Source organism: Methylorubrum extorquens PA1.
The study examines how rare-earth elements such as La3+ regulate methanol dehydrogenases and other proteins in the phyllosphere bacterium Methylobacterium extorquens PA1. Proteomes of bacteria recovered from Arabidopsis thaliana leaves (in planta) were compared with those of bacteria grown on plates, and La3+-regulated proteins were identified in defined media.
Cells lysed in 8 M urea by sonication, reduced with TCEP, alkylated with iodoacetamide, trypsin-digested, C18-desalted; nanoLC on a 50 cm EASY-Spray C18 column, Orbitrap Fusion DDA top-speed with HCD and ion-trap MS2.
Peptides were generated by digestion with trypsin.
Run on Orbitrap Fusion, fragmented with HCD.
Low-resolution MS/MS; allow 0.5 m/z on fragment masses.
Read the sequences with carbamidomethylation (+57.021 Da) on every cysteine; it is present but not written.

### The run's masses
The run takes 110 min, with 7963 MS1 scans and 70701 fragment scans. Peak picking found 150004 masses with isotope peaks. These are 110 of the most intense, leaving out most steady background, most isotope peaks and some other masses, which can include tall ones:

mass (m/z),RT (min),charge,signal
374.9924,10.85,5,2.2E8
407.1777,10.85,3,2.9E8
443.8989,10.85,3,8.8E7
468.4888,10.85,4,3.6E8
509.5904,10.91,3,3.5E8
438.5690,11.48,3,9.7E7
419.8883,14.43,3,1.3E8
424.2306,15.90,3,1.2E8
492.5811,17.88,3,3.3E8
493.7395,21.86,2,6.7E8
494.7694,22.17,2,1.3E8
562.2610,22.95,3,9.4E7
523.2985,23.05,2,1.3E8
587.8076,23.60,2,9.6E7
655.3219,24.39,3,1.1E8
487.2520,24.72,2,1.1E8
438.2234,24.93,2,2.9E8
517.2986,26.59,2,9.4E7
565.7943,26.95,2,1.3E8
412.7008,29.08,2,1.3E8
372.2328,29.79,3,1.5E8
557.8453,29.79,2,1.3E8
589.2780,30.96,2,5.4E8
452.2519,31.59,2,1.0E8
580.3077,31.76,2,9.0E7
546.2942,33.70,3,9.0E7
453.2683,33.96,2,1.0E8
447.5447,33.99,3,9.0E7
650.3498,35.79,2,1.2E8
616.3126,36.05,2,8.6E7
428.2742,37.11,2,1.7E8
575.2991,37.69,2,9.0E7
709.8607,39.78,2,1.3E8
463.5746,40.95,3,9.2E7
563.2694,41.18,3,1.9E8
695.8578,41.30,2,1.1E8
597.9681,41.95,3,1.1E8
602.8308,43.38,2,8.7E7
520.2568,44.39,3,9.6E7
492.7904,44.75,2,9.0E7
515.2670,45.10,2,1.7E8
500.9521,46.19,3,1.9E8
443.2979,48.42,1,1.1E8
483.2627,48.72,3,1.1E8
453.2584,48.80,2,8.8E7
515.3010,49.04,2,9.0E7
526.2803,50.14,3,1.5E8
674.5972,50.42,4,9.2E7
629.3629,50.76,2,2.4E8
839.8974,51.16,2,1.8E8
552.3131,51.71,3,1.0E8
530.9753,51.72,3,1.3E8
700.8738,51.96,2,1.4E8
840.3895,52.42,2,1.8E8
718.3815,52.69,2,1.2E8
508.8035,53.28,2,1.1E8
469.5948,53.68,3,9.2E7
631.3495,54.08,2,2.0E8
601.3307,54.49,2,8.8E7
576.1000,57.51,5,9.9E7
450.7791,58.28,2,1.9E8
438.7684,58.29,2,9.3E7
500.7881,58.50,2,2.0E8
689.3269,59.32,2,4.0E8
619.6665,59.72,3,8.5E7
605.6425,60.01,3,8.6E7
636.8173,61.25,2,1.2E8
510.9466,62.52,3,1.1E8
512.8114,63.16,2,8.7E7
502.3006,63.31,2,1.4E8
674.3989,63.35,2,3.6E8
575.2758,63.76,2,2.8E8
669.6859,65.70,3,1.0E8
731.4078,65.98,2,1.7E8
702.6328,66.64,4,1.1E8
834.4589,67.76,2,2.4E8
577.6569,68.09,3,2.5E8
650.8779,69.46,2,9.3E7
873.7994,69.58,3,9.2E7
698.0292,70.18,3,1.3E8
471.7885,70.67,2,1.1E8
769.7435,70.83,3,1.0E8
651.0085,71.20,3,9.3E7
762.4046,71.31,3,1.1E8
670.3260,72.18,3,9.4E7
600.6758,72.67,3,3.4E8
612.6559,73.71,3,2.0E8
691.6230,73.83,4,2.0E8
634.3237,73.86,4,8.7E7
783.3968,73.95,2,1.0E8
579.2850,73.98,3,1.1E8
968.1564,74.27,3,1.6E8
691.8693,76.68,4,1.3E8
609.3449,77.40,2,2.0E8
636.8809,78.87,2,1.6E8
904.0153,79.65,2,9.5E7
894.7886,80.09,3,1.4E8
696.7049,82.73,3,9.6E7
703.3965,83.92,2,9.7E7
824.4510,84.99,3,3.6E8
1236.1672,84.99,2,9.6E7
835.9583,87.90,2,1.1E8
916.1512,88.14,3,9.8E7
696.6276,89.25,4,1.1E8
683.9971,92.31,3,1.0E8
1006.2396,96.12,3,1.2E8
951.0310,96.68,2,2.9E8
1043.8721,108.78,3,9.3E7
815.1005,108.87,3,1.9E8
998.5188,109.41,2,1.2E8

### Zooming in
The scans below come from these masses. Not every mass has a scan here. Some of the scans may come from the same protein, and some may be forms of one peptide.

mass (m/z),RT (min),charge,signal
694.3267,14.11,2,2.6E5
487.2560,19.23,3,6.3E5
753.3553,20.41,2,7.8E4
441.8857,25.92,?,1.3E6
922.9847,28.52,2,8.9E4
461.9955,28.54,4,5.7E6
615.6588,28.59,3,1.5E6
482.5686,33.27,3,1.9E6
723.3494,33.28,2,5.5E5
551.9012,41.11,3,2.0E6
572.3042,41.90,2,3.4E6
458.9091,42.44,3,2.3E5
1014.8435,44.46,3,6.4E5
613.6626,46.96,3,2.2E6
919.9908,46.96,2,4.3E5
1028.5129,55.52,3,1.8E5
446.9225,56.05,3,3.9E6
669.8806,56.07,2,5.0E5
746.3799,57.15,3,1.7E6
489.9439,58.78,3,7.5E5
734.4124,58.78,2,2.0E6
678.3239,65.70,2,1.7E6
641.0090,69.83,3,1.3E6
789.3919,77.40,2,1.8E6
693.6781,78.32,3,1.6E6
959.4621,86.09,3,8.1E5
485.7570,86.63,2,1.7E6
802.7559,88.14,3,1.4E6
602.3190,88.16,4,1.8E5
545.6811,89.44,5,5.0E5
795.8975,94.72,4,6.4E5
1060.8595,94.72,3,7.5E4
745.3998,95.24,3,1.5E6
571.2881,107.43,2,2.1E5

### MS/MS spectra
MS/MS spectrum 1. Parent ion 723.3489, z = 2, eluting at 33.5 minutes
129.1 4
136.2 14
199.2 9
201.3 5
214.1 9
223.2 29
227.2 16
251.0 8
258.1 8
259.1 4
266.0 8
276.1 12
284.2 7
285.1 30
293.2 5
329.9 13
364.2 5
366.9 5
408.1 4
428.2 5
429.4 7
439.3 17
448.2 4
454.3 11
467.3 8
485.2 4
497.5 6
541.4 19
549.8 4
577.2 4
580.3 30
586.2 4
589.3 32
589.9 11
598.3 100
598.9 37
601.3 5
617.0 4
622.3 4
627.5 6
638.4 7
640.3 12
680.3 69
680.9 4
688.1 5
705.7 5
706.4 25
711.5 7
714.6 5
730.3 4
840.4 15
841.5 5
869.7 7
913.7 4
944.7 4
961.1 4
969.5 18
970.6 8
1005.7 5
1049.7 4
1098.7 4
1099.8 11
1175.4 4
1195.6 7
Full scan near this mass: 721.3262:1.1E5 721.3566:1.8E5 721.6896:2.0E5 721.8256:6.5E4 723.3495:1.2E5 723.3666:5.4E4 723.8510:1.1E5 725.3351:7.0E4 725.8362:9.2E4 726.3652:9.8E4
Fragment annotation: 284.2 is y2, 454.3 is y4, 541.4 is y5, 640.3 is y6, 711.5 is y7, 840.4 is y8, 969.5 is y9, 1098.7 is y10, 549.8 is y10++, 1195.6 is y11, 598.3 is y11++, 680.3 is y12++, 251.0 is b2, 129.1 is y1-H2O, 622.3 is y6-H2O, 223.2 is a2, 589.3 is y11-H2O++ or b5-NH3, 136.2 is immonium Y, 841.5 is y8 iso1, 970.6 is y9 iso1
Top hit: SYPEEEAVSGIHK
Confidence in the match: 0.99
Also possible: none in contention
From: NAD-linked formate dehydrogenase, Molybdenum containing, delta subunit (fdh2D, A0A2N9AJK1, Methylorubrum extorquens)

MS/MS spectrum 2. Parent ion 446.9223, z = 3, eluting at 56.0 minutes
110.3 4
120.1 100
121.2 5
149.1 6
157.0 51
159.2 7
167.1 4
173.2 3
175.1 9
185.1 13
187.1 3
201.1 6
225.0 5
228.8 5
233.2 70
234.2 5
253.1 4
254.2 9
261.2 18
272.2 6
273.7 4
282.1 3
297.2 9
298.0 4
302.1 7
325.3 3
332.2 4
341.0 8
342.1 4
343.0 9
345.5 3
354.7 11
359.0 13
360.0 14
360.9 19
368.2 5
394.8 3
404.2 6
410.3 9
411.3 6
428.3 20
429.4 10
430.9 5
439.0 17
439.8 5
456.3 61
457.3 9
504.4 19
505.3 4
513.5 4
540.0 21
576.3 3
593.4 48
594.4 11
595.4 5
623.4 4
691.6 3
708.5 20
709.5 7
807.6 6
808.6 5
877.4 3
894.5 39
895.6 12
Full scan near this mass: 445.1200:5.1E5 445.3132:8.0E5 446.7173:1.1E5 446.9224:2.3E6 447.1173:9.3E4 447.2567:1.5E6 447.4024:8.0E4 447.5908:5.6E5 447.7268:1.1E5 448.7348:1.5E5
Fragment annotation: 175.1 is y1, 456.3 is y4, 593.4 is y5, 297.2 is y5++, 708.5 is y6, 354.7 is y6++, 807.6 is y7, 404.2 is y7++, 894.5 is y8, 504.4 is y9++, 540.0 is y10++, 261.2 is b2, 332.2 is b3, 157.0 is y1-H2O, 576.3 is y5-NH3, 439.0 is y8-H2O++, 233.2 is a2, 110.3 is immonium H, 120.1 is immonium F, 457.3 is y4 iso1, 594.4 is y5 iso1, 709.5 is y6 iso1, 895.6 is y8 iso1
Top hit: FLAISVDHPLAR
Confidence in the match: 0.99
Also possible: none in contention
From: Leucine--tRNA ligase (leuS, A0AAX3WMP2, Methylorubrum extorquens)

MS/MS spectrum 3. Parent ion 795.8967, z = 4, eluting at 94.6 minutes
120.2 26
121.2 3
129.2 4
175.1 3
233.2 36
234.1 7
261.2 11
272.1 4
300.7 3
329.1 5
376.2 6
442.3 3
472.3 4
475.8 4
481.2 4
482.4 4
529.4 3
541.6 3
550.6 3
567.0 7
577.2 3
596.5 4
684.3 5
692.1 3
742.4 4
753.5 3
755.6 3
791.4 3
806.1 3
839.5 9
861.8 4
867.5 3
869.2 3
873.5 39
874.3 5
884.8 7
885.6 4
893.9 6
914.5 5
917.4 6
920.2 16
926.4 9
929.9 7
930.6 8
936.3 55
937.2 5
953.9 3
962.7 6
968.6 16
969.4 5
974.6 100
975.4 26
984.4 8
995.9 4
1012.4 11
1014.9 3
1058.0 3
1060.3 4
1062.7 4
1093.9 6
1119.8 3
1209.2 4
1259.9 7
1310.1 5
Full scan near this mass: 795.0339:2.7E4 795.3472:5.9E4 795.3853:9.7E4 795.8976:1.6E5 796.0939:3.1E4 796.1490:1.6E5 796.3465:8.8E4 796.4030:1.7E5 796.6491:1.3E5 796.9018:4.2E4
Fragment annotation: 175.1 is y1, 442.3 is y4, 684.3 is y7, 920.2 is y18++, 839.5 is y24+++, 873.5 is y25+++, 936.3 is y27+++, 974.6 is y28+++, 261.2 is b2, 376.2 is b3, 233.2 is a2, 984.4 is b18++ or y19++, 120.2 is immonium F
Top hit: FLDGMTTDDAFKAVADRLEGETLGNAPVAR
Confidence in the match: 0.90
Also possible: none in contention
From: Leucine--tRNA ligase (leuS, A0AAX3WMP2, Methylorubrum extorquens)

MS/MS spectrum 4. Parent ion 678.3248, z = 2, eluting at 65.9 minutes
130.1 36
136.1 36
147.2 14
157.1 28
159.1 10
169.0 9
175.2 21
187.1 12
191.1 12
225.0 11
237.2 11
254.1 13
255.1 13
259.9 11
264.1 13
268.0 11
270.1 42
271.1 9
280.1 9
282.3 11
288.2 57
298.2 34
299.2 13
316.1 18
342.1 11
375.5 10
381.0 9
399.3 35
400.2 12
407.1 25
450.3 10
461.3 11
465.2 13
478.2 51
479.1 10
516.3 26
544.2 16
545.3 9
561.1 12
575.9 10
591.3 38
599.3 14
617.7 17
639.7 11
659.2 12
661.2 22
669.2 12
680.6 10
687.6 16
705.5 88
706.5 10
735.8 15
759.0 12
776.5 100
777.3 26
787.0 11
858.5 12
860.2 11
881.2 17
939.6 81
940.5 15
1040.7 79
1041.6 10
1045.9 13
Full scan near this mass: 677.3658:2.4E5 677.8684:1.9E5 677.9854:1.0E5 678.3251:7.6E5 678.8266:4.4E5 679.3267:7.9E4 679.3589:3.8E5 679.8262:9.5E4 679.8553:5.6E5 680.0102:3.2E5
Fragment annotation: 175.2 is y1, 407.1 is y3, 478.2 is y4, 591.3 is y5, 705.5 is y6, 776.5 is y7, 939.6 is y8, 1040.7 is y9, 316.1 is b2, 157.1 is y1-H2O, 298.2 is b2-H2O, 399.3 is b3-H2O, 288.2 is a2, 461.3 is y4-NH3 or y8-H2O++, 669.2 is prec-H2O++, 136.1 is immonium Y, 159.1 is immonium W, 400.2 is b3-H2O iso1, 479.1 is y4 iso1, 706.5 is y6 iso1, 777.3 is y7 iso1, 940.5 is y8 iso1, 1041.6 is y9 iso1
Top hit: EWTYANIATMR
Confidence in the match: 0.99
Also possible: none in contention
From: Leucine--tRNA ligase (leuS, A0AAX3WMP2, Methylorubrum extorquens)

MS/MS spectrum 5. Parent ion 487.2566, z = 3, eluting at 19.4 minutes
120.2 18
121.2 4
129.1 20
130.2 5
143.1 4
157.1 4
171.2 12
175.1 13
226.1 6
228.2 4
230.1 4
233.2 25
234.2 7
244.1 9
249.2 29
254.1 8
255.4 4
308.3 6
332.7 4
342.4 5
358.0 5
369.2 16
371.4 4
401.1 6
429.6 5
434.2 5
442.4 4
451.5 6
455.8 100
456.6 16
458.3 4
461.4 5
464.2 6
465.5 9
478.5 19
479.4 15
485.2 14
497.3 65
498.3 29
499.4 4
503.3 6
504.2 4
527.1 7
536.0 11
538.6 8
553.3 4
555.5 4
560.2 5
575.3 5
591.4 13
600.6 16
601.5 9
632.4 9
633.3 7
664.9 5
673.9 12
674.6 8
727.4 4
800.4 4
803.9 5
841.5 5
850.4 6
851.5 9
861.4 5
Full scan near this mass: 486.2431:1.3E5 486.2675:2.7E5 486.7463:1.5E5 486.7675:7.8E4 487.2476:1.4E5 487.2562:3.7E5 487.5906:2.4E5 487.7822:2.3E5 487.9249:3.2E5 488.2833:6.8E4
Fragment annotation: 244.1 is y2, 497.3 is y4, 249.2 is y4++, 727.4 is y6, 841.5 is y7, 485.2 is y8++, 536.0 is y9++, 600.6 is y10++, 673.9 is y11++, 129.1 is y1-H2O, 233.2 is a2, 591.4 is y10-H2O++ or a5, 120.2 is immonium F, 498.3 is y4 iso1
Top hit: LFETKNDDPRPK
Confidence in the match: 0.99
Also possible: none in contention
From: Leucine--tRNA ligase (leuS, A0AAX3WMP2, Methylorubrum extorquens)

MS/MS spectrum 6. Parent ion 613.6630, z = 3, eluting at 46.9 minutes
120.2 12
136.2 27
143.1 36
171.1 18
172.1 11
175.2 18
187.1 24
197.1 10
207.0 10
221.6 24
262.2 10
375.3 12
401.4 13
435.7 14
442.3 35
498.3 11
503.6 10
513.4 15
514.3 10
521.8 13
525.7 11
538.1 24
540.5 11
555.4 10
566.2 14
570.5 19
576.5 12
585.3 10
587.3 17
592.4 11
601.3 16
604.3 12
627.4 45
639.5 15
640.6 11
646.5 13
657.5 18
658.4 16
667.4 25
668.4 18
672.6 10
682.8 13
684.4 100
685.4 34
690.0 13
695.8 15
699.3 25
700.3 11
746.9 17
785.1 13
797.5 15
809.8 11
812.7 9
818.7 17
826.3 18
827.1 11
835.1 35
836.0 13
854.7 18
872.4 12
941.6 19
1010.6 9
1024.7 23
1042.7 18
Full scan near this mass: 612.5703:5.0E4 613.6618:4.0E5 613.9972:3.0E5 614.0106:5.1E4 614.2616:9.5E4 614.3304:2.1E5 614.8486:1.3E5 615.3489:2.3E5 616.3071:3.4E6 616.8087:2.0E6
Compared with scan 3, this peptide measures about 1341.59 Da lighter. The peaks in common include scan 3's y1, y4 and y7.
Fragment annotation: 175.2 is y1, 442.3 is y4, 221.6 is y4++, 513.4 is y5, 627.4 is y6, 684.4 is y7, 797.5 is y8, 835.1 is y16++, 171.1 is b2, 521.8 is b10++, 699.3 is b14++, 667.4 is y7-NH3, 1010.6 is y10-NH3, 143.1 is a2, 685.4 is y7 iso1
Top hit: AVADRLEGETLGNAPVAR
Confidence in the match: 0.99
Also possible: none in contention
From: Leucine--tRNA ligase (leuS, A0AAX3WMP2, Methylorubrum extorquens)

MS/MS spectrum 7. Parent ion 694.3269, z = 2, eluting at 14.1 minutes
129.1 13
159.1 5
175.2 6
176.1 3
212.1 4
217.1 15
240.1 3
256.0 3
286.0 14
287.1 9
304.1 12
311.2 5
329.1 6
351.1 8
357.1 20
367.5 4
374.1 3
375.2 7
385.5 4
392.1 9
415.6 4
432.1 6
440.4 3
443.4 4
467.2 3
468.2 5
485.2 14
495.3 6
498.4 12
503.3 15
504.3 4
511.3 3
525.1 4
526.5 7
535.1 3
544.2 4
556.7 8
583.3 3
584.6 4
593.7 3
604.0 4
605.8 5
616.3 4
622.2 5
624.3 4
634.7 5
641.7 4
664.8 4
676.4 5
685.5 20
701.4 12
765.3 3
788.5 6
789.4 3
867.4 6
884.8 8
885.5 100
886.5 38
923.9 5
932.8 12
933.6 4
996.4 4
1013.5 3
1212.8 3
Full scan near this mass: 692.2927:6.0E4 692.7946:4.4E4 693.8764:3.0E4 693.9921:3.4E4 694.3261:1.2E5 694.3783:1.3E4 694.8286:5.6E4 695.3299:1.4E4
Fragment annotation: 175.2 is y1, 432.1 is y3, 701.4 is y6, 351.1 is y6++, 788.5 is y7, 885.5 is y8, 1013.5 is y9, 217.1 is b2, 375.2 is b4, 996.4 is y9-NH3, 498.4 is y9-H2O++, 286.0 is b3-H2O, 357.1 is b4-H2O, 485.2 is b5-H2O, 583.3 is b6-NH3, 304.1 is b3 or y2, 503.3 is b5 or y4, 685.5 is prec-H2O++, 789.4 is y7 iso1, 886.5 is y8 iso1
Top hit: TDSAQPSPTAQER
Confidence in the match: 0.99
Also possible: none in contention
From: Leucine--tRNA ligase (leuS, A0AAX3WMP2, Methylorubrum extorquens)

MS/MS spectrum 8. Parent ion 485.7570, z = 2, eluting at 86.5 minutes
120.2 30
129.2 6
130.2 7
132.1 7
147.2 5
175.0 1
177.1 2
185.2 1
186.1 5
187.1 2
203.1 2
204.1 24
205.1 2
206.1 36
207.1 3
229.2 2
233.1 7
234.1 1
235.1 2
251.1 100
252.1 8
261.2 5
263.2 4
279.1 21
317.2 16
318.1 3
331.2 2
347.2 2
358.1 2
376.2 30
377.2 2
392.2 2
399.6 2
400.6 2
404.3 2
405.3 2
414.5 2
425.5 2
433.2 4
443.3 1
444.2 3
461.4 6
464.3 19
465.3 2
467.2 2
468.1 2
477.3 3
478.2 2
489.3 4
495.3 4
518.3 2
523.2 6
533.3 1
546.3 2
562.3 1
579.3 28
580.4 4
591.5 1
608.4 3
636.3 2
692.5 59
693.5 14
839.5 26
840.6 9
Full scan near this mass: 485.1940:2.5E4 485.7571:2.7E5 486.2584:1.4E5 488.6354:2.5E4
Fragment annotation: 147.2 is y1, 204.1 is y2, 317.2 is y3, 464.3 is y4, 579.3 is y5, 692.5 is y6, 839.5 is y7, 279.1 is b2, 392.2 is b3, 130.2 is y1-NH3, 186.1 is y2-H2O, 261.2 is b2-H2O, 489.3 is b4-H2O, 251.1 is a2, 120.2 is immonium F, 465.3 is y4 iso1, 580.4 is y5 iso1, 693.5 is y6 iso1, 840.6 is y7 iso1
Top hit: MFLDFLGK
Confidence in the match: 0.99
Also possible: none in contention
From: Leucine--tRNA ligase (leuS, A0AAX3WMP2, Methylorubrum extorquens)

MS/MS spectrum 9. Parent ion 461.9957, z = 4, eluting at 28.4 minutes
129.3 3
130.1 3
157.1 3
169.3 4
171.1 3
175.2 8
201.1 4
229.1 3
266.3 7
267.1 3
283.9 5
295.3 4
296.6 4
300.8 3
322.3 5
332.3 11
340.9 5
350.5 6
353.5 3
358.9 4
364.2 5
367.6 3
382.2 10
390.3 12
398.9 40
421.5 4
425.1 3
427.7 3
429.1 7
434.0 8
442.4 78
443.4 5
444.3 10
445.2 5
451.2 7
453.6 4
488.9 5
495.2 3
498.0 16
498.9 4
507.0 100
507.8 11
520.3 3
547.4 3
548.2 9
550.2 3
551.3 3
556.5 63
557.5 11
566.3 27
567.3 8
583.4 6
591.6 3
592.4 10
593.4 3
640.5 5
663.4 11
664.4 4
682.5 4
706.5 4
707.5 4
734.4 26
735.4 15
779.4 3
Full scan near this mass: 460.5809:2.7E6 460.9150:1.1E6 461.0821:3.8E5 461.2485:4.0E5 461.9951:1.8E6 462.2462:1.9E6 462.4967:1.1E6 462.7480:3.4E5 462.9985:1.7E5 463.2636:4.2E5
Fragment annotation: 175.2 is y1, 444.3 is y4, 398.9 is y7++, 442.4 is y8++, 507.0 is y9++, 556.5 is y10++, 640.5 is y12++, 322.3 is b3, 451.2 is b4, 566.3 is b5, 663.4 is b6, 332.3 is b6++, 734.4 is b7, 498.0 is y9-H2O++, 548.2 is b5-H2O, 567.3 is b5 iso1, 664.4 is b6 iso1, 735.4 is b7 iso1
Top hit: ALHEDPAVESPVRPATR
Confidence in the match: 0.99
Also possible: none in contention
From: NAD-linked formate dehydrogenase, Molybdenum containing, delta subunit (fdh2D, A0A2N9AJK1, Methylorubrum extorquens)

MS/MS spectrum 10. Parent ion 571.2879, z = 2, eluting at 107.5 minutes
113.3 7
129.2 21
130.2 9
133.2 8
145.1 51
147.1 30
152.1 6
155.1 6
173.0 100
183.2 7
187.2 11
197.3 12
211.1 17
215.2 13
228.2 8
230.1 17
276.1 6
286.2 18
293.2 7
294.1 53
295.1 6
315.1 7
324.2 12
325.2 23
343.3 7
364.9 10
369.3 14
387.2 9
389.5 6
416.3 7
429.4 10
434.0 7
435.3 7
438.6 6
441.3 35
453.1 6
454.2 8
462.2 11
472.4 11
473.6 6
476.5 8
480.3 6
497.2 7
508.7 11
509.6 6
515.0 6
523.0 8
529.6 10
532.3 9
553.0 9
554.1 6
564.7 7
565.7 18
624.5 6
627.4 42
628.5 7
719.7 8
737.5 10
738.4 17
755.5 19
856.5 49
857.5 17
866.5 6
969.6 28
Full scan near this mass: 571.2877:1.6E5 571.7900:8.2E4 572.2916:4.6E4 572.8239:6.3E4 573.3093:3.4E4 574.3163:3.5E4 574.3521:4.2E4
Fragment annotation: 147.1 is y1, 294.1 is y2, 441.3 is y3, 627.4 is y4, 755.5 is y5, 856.5 is y6, 969.6 is y7, 173.0 is b1, 286.2 is b2, 387.2 is b3, 129.2 is y1-H2O, 738.4 is y5-NH3, 476.5 is y7-H2O++, 369.3 is b3-H2O, 497.2 is b4-H2O, 145.1 is a1, 628.5 is y4 iso1, 857.5 is y6 iso1
Top hit: [Carbamyl]-ELTQWFFK
Confidence in the match: 0.90
Also possible: none in contention
From: Leucine--tRNA ligase (leuS, A0AAX3WMP2, Methylorubrum extorquens)

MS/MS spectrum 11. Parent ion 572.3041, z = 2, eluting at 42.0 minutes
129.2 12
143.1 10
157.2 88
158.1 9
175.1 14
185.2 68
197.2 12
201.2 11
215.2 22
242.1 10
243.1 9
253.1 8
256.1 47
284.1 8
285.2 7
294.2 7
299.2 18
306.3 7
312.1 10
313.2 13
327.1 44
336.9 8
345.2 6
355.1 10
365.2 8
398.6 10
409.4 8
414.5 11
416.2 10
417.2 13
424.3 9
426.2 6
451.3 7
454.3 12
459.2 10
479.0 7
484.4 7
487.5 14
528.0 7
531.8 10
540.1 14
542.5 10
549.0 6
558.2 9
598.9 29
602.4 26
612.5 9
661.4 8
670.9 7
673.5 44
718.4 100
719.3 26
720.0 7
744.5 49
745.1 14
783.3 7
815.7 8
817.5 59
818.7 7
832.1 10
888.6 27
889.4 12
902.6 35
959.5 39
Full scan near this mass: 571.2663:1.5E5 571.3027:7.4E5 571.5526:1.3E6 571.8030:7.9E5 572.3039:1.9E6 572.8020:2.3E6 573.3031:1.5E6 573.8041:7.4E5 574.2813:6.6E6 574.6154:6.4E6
Fragment annotation: 175.1 is y1, 417.2 is y3, 661.4 is y5, 718.4 is y6, 817.5 is y7, 888.6 is y8, 959.5 is y9, 185.2 is b2, 256.1 is b3, 327.1 is b4, 426.2 is b5, 612.5 is b7, 528.0 is y10-H2O++, 157.2 is a2, 299.2 is a4, 719.3 is y6 iso1, 889.4 is y8 iso1
Top hit: ALAAVGEDIER
Confidence in the match: 0.99
Also possible: none in contention
From: Leucine--tRNA ligase (leuS, A0AAX3WMP2, Methylorubrum extorquens)

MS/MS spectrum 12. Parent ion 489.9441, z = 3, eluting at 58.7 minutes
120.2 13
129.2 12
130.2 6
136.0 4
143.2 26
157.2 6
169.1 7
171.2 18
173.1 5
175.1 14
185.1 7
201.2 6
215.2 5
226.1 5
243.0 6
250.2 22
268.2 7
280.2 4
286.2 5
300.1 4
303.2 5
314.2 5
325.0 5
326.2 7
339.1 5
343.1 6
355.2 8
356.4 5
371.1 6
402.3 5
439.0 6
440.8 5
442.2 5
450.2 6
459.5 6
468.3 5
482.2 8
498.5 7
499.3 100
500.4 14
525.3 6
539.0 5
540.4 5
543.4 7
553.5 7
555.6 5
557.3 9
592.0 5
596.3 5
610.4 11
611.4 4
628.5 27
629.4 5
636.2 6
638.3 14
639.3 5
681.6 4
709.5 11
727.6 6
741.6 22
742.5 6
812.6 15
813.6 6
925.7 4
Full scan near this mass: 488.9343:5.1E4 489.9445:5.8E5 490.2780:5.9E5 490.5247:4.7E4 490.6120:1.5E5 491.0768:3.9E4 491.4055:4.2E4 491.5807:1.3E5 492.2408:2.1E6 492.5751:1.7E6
Fragment annotation: 175.1 is y1, 303.2 is y2, 402.3 is y3, 499.3 is y4, 250.2 is y4++, 628.5 is y5, 741.6 is y6, 812.6 is y7, 925.7 is y8, 171.2 is b2, 543.4 is b6, 727.6 is b8, 157.2 is y1-H2O, 610.4 is y5-H2O, 709.5 is b8-H2O, 143.2 is a2, 500.4 is y4 iso1, 629.4 is y5 iso1, 742.5 is y6 iso1, 813.6 is y7 iso1
Top hit: AVEAATLALEPVQR
Confidence in the match: 0.99
Also possible: none in contention
From: Leucine--tRNA ligase (leuS, A0AAX3WMP2, Methylorubrum extorquens)

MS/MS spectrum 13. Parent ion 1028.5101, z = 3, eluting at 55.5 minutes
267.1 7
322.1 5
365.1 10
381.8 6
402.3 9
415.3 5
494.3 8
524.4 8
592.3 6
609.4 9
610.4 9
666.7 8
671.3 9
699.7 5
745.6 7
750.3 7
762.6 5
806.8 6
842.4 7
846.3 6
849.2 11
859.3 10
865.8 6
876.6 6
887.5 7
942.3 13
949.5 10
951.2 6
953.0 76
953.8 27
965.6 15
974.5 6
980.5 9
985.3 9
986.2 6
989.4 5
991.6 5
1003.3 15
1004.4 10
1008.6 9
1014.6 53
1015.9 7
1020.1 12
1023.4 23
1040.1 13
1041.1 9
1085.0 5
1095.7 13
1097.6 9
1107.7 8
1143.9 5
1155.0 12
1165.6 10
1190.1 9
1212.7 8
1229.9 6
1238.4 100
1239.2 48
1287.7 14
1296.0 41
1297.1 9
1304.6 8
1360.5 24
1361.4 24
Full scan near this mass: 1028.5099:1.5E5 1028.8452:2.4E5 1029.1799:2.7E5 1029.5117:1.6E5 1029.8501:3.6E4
Fragment annotation: none made
Top hit: no reliable match

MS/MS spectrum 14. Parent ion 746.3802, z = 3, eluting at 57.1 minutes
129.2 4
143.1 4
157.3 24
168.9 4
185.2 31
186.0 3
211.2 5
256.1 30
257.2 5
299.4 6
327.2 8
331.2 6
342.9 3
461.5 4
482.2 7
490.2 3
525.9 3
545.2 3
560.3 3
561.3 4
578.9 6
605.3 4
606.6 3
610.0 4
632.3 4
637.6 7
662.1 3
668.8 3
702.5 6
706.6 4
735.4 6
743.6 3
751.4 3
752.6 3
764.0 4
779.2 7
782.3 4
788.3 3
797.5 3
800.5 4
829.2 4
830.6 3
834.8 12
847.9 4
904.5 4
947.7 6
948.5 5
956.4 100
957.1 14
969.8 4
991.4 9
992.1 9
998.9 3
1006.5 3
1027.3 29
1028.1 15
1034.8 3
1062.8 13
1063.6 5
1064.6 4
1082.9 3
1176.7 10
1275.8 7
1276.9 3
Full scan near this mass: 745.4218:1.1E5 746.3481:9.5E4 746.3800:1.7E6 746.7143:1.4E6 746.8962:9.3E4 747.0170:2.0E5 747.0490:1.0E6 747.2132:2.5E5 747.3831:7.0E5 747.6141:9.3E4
Fragment annotation: 702.5 is y7, 1275.8 is y12, 735.4 is y14++, 956.4 is y18++, 991.4 is y19++, 1027.3 is y20++, 1062.8 is y21++, 185.2 is b2, 256.1 is b3, 327.2 is b4, 129.2 is y1-H2O, 800.5 is y8-NH3, 834.8 is y16-NH3++, 751.4 is b8-NH3, 157.3 is a2, 797.5 is a9, 1176.7 is y11 or b12, 1276.9 is y12 iso1
Top hit: LAAAPEQSGHVDLMDAQTALAK
Confidence in the match: 0.99
Also possible: none in contention
From: RNA polymerase sigma factor (KEC54_27850, A0AAX3WHX2, Methylorubrum extorquens)

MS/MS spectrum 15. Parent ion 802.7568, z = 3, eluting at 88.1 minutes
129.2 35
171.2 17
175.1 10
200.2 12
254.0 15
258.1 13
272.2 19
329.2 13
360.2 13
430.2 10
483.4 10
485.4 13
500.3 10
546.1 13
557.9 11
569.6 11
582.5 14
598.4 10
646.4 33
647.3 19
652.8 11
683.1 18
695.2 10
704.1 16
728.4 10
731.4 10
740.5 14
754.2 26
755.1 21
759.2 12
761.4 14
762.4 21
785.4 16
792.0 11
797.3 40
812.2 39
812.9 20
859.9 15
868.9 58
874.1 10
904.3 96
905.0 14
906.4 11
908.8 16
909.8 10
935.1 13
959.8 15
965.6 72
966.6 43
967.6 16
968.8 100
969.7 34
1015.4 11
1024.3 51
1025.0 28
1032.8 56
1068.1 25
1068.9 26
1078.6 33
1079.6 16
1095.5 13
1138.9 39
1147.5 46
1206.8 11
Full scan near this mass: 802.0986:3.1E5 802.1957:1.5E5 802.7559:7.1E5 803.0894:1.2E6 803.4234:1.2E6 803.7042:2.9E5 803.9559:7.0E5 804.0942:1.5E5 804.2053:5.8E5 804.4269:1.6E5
Fragment annotation: 175.1 is y1, 646.4 is y6, 761.4 is y7, 965.6 is y9, 483.4 is y9++, 1078.6 is y10, 1206.8 is y11, 704.1 is y13++, 812.2 is y15++, 868.9 is y16++, 904.3 is y17++, 968.8 is y18++, 1032.8 is y19++, 1068.1 is y20++, 1147.5 is y22++, 171.2 is b2, 272.2 is b3, 966.6 is y9 iso1, 1079.6 is y10 iso1
Top hit: IGTAQEAIDTAEKLGFDTGLTVR
Confidence in the match: 0.99
Also possible: none in contention
From: Leucine--tRNA ligase (leuS, A0AAX3WMP2, Methylorubrum extorquens)

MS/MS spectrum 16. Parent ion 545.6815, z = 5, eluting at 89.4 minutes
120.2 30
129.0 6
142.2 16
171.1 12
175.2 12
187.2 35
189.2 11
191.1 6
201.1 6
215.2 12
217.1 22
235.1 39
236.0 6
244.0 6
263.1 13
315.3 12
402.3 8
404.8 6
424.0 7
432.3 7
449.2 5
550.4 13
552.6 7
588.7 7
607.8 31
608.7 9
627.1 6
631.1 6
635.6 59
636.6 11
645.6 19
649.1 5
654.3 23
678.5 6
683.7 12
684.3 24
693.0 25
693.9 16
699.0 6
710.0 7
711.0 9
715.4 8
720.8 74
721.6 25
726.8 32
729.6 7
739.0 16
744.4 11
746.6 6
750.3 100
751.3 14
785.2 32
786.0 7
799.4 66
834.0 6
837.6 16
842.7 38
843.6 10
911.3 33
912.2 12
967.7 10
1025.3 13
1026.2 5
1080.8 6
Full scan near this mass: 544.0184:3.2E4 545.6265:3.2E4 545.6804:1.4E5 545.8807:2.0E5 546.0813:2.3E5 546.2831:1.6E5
Fragment annotation: 175.2 is y1, 402.3 is y3, 550.4 is y8++, 635.6 is y10++, 693.0 is y11++, 785.2 is y13++, 842.7 is y14++, 911.3 is y15++, 607.8 is y15+++, 967.7 is y16++, 645.6 is y16+++, 1025.3 is y17++, 726.8 is y18+++, 750.3 is y19+++, 799.4 is y20+++, 837.6 is y21+++, 215.2 is b2, 187.2 is a2, 120.2 is immonium F
Top hit: ITDFAQDLHDALDGLERWPEKVR
Confidence in the match: 0.99
Also possible: none in contention
From: Leucine--tRNA ligase (leuS, A0AAX3WMP2, Methylorubrum extorquens)

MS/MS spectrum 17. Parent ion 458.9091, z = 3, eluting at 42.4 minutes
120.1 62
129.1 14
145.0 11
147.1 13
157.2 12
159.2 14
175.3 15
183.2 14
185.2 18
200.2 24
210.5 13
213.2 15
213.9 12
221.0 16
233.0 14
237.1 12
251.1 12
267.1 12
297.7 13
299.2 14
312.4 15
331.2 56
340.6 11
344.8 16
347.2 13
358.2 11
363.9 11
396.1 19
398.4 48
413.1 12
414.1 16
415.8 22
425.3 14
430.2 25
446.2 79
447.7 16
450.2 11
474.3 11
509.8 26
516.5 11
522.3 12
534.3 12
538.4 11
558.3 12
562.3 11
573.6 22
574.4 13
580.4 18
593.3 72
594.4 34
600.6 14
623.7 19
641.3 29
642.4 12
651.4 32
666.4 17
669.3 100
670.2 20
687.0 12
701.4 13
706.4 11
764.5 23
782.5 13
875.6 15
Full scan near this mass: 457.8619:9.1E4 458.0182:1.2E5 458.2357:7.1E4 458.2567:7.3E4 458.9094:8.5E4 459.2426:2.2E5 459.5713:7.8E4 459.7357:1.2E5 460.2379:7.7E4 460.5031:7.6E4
Fragment annotation: none made
Top hit: no reliable match

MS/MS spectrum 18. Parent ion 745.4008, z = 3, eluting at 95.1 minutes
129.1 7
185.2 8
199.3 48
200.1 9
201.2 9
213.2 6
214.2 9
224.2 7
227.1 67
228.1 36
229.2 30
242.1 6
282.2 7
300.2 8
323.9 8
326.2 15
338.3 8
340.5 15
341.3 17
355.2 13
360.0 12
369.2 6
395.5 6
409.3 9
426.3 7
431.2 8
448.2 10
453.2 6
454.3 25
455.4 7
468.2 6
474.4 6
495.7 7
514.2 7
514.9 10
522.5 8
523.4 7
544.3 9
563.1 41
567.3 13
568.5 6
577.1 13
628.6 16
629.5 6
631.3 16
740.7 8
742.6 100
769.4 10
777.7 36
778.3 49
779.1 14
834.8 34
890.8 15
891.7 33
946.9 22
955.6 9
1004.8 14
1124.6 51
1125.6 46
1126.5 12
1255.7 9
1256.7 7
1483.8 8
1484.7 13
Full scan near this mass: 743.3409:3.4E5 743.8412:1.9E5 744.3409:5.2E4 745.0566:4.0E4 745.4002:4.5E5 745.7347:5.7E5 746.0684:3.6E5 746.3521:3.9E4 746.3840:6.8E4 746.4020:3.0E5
Fragment annotation: 448.2 is y3, 577.1 is y4, 514.2 is y8++, 1124.6 is y9, 563.1 is y9++, 1255.7 is y10, 628.6 is y10++, 1483.8 is y12, 742.6 is y12++, 778.3 is y13++, 834.8 is y14++, 890.8 is y15++, 1004.8 is y17++, 227.1 is b2, 326.2 is b3, 454.3 is b4, 567.3 is b5, 431.2 is y3-NH3, 199.3 is a2, 426.3 is a4, 769.4 is y13-NH3++ or y13-H2O++, 455.4 is b4 iso1, 568.5 is b5 iso1, 1256.7 is y10 iso1
Top hit: ILVQLIAPMMPHLAEESWR
Confidence in the match: 0.99
Also possible: none in contention
From: Leucine--tRNA ligase (leuS, A0AAX3WMP2, Methylorubrum extorquens)

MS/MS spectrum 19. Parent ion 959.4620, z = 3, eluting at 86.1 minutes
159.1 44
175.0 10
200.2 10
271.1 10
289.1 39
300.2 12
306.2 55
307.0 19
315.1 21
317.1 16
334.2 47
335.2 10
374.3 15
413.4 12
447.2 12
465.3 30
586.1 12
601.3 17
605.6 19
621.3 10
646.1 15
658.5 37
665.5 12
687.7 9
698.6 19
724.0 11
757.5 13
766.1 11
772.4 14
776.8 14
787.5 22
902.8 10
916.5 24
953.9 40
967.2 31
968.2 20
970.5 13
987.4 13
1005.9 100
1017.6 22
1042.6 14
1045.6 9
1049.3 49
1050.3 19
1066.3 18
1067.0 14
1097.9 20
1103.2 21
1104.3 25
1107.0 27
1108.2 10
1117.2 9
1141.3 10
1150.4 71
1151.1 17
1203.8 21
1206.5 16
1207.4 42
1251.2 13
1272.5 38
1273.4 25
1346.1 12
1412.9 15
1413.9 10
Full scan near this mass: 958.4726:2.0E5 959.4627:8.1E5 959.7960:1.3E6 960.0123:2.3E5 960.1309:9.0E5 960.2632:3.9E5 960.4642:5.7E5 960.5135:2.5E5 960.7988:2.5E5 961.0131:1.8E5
Fragment annotation: 175.0 is y1, 374.3 is y4, 601.3 is y6, 658.5 is y7, 787.5 is y8, 916.5 is y9, 1017.6 is y10, 766.1 is y14++, 1005.9 is y18++, 1049.3 is y19++, 1107.0 is y20++, 1150.4 is y21++, 1206.5 is y22++, 1272.5 is y23++, 1346.1 is y24++, 334.2 is b2, 465.3 is b3, 1045.6 is b17++, 300.2 is y3-NH3, 1141.3 is y21-H2O++, 447.2 is b3-H2O, 306.2 is a2, 159.1 is immonium W
Top hit: WFMLSDSPPERDVIWTEEGVQGAAR
Confidence in the match: 0.99
Also possible: none in contention
From: Leucine--tRNA ligase (leuS, A0AAX3WMP2, Methylorubrum extorquens)

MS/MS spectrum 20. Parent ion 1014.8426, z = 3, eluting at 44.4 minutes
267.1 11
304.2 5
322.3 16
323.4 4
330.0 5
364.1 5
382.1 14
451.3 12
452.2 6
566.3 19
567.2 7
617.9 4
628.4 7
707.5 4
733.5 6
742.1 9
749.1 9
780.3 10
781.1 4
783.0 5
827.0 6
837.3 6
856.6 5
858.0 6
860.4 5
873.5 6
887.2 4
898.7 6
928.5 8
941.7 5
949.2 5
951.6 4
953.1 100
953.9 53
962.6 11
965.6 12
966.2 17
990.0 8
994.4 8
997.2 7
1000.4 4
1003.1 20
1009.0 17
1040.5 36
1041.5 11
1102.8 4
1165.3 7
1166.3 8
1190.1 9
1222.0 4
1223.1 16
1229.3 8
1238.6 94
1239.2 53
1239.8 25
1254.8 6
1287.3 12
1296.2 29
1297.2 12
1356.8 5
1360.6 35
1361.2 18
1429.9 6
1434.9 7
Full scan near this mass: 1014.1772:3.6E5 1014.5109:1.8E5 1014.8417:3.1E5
Fragment annotation: 997.2 is y20++, 1040.5 is y21++, 1238.6 is y25++, 1296.2 is y26++, 1360.6 is y27++, 953.1 is y28+++, 322.3 is b3, 451.3 is b4, 566.3 is b5, 966.2 is b28+++, 1287.3 is y26-H2O++, 304.2 is b3-H2O, 827.0 is b16-H2O++, 962.6 is b18-H2O++ or b9, 1190.1 is y24++ or b22++, 567.2 is b5 iso1
Top hit: ALHEDPAVESPVRPATRDPQLVGEGASDAG selected as M+1
Confidence in the match: 0.90
Also possible: none in contention
From: NAD-linked formate dehydrogenase, Molybdenum containing, delta subunit (fdh2D, A0A2N9AJK1, Methylorubrum extorquens)

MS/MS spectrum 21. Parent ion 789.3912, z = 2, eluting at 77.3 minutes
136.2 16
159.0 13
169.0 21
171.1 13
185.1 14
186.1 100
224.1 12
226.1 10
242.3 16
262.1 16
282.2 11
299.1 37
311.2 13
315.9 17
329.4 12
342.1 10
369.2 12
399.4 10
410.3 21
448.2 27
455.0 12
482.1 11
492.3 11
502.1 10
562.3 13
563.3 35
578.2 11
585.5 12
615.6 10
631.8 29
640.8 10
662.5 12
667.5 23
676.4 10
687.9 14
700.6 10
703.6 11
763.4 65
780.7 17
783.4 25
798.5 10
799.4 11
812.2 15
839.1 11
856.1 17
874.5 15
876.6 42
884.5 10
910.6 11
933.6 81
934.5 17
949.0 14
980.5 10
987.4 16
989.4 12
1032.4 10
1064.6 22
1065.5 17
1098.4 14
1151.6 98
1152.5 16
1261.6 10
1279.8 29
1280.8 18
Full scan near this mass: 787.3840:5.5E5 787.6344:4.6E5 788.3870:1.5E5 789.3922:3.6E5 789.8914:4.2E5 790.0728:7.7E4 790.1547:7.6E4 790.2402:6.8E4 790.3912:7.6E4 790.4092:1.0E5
Fragment annotation: 262.1 is y2, 448.2 is y3, 563.3 is y4, 676.4 is y5, 763.4 is y6, 876.6 is y7, 933.6 is y8, 1064.6 is y9, 1151.6 is y10, 1279.8 is y11, 186.1 is b2, 299.1 is b3, 1261.6 is y11-H2O, 169.0 is b2-NH3, 282.2 is b3-NH3, 410.3 is b4-NH3, 884.5 is b9-H2O, 780.7 is prec-H2O++, 159.0 is immonium W, 934.5 is y8 iso1, 1065.5 is y9 iso1, 1152.5 is y10 iso1, 1280.8 is y11 iso1
Top hit: GQLQSMGLSLDWSR
Confidence in the match: 0.99
Also possible: none in contention
From: Leucine--tRNA ligase (leuS, A0AAX3WMP2, Methylorubrum extorquens)

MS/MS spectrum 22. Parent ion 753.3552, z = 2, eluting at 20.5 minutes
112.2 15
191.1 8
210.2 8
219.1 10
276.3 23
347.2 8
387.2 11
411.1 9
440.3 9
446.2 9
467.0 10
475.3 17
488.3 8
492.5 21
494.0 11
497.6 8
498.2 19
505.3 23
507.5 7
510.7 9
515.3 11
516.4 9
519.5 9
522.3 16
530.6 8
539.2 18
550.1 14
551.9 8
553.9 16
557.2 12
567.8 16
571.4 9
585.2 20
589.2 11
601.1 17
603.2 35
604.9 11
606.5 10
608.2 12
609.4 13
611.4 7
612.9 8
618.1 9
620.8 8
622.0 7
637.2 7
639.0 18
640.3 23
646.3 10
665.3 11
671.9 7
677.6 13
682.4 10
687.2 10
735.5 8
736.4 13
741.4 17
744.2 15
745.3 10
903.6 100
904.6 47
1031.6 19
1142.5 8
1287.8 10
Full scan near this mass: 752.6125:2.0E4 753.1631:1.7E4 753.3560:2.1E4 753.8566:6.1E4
Fragment annotation: none made
Top hit: unknown

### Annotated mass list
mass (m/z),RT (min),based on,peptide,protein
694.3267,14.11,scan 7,TDSAQPSPTAQER,leuS
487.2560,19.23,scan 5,LFETKNDDPRPK,leuS
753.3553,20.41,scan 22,not assigned,-
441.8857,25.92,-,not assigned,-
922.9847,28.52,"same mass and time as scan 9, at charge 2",ALHEDPAVESPVRPATR,fdh2D
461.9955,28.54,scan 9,ALHEDPAVESPVRPATR,fdh2D
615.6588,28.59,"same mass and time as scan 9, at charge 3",ALHEDPAVESPVRPATR,fdh2D
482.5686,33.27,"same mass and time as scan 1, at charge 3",SYPEEEAVSGIHK,fdh2D
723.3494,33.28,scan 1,SYPEEEAVSGIHK,fdh2D
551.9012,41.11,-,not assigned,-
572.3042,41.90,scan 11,ALAAVGEDIER,leuS
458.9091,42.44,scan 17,not assigned,-
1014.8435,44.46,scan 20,ALHEDPAVESPVRPATRDPQLVGEGASDAG selected as M+1,fdh2D
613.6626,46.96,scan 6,AVADRLEGETLGNAPVAR,leuS
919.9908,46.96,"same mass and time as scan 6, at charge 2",AVADRLEGETLGNAPVAR,leuS
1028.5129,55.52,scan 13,not assigned,-
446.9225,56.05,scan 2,FLAISVDHPLAR,leuS
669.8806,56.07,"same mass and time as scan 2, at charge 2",FLAISVDHPLAR,leuS
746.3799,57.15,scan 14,LAAAPEQSGHVDLMDAQTALAK,RNA polymerase sigma factor (A0AAX3WHX2)
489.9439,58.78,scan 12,AVEAATLALEPVQR,leuS
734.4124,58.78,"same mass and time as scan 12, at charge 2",AVEAATLALEPVQR,leuS
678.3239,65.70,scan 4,EWTYANIATMR,leuS
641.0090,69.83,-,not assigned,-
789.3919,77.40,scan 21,GQLQSMGLSLDWSR,leuS
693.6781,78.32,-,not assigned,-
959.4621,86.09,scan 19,WFMLSDSPPERDVIWTEEGVQGAAR,leuS
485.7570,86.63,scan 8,MFLDFLGK,leuS
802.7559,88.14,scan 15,IGTAQEAIDTAEKLGFDTGLTVR,leuS
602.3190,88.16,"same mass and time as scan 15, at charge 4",IGTAQEAIDTAEKLGFDTGLTVR,leuS
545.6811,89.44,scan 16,ITDFAQDLHDALDGLERWPEKVR,leuS
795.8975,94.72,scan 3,FLDGMTTDDAFKAVADRLEGETLGNAPVAR,leuS
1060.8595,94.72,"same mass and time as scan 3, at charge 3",FLDGMTTDDAFKAVADRLEGETLGNAPVAR,leuS
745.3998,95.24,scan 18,ILVQLIAPMMPHLAEESWR,leuS
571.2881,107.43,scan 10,[Carbamyl]-ELTQWFFK,leuS

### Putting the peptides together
- Scans 1, 9 and 20: 3 peptides of NAD-linked formate dehydrogenase, Molybdenum containing, delta subunit (fdh2D, A0A2N9AJK1, Methylorubrum extorquens). These scans cover residues 40-52 and 84-113 of its 113 residues.
- Scans 2, 3, 4, 5, 6, 7, 8, 10, 11, 12, 15, 16, 18, 19 and 21: 15 peptides of Leucine--tRNA ligase (leuS, A0AAX3WMP2, Methylorubrum extorquens). These scans cover residues 2-14, 37-48, 113-137, 153-160, 201-231, 275-286, 308-330, 409-438, 669-693, 726-736, 772-790 and 840-853 of its 875 residues.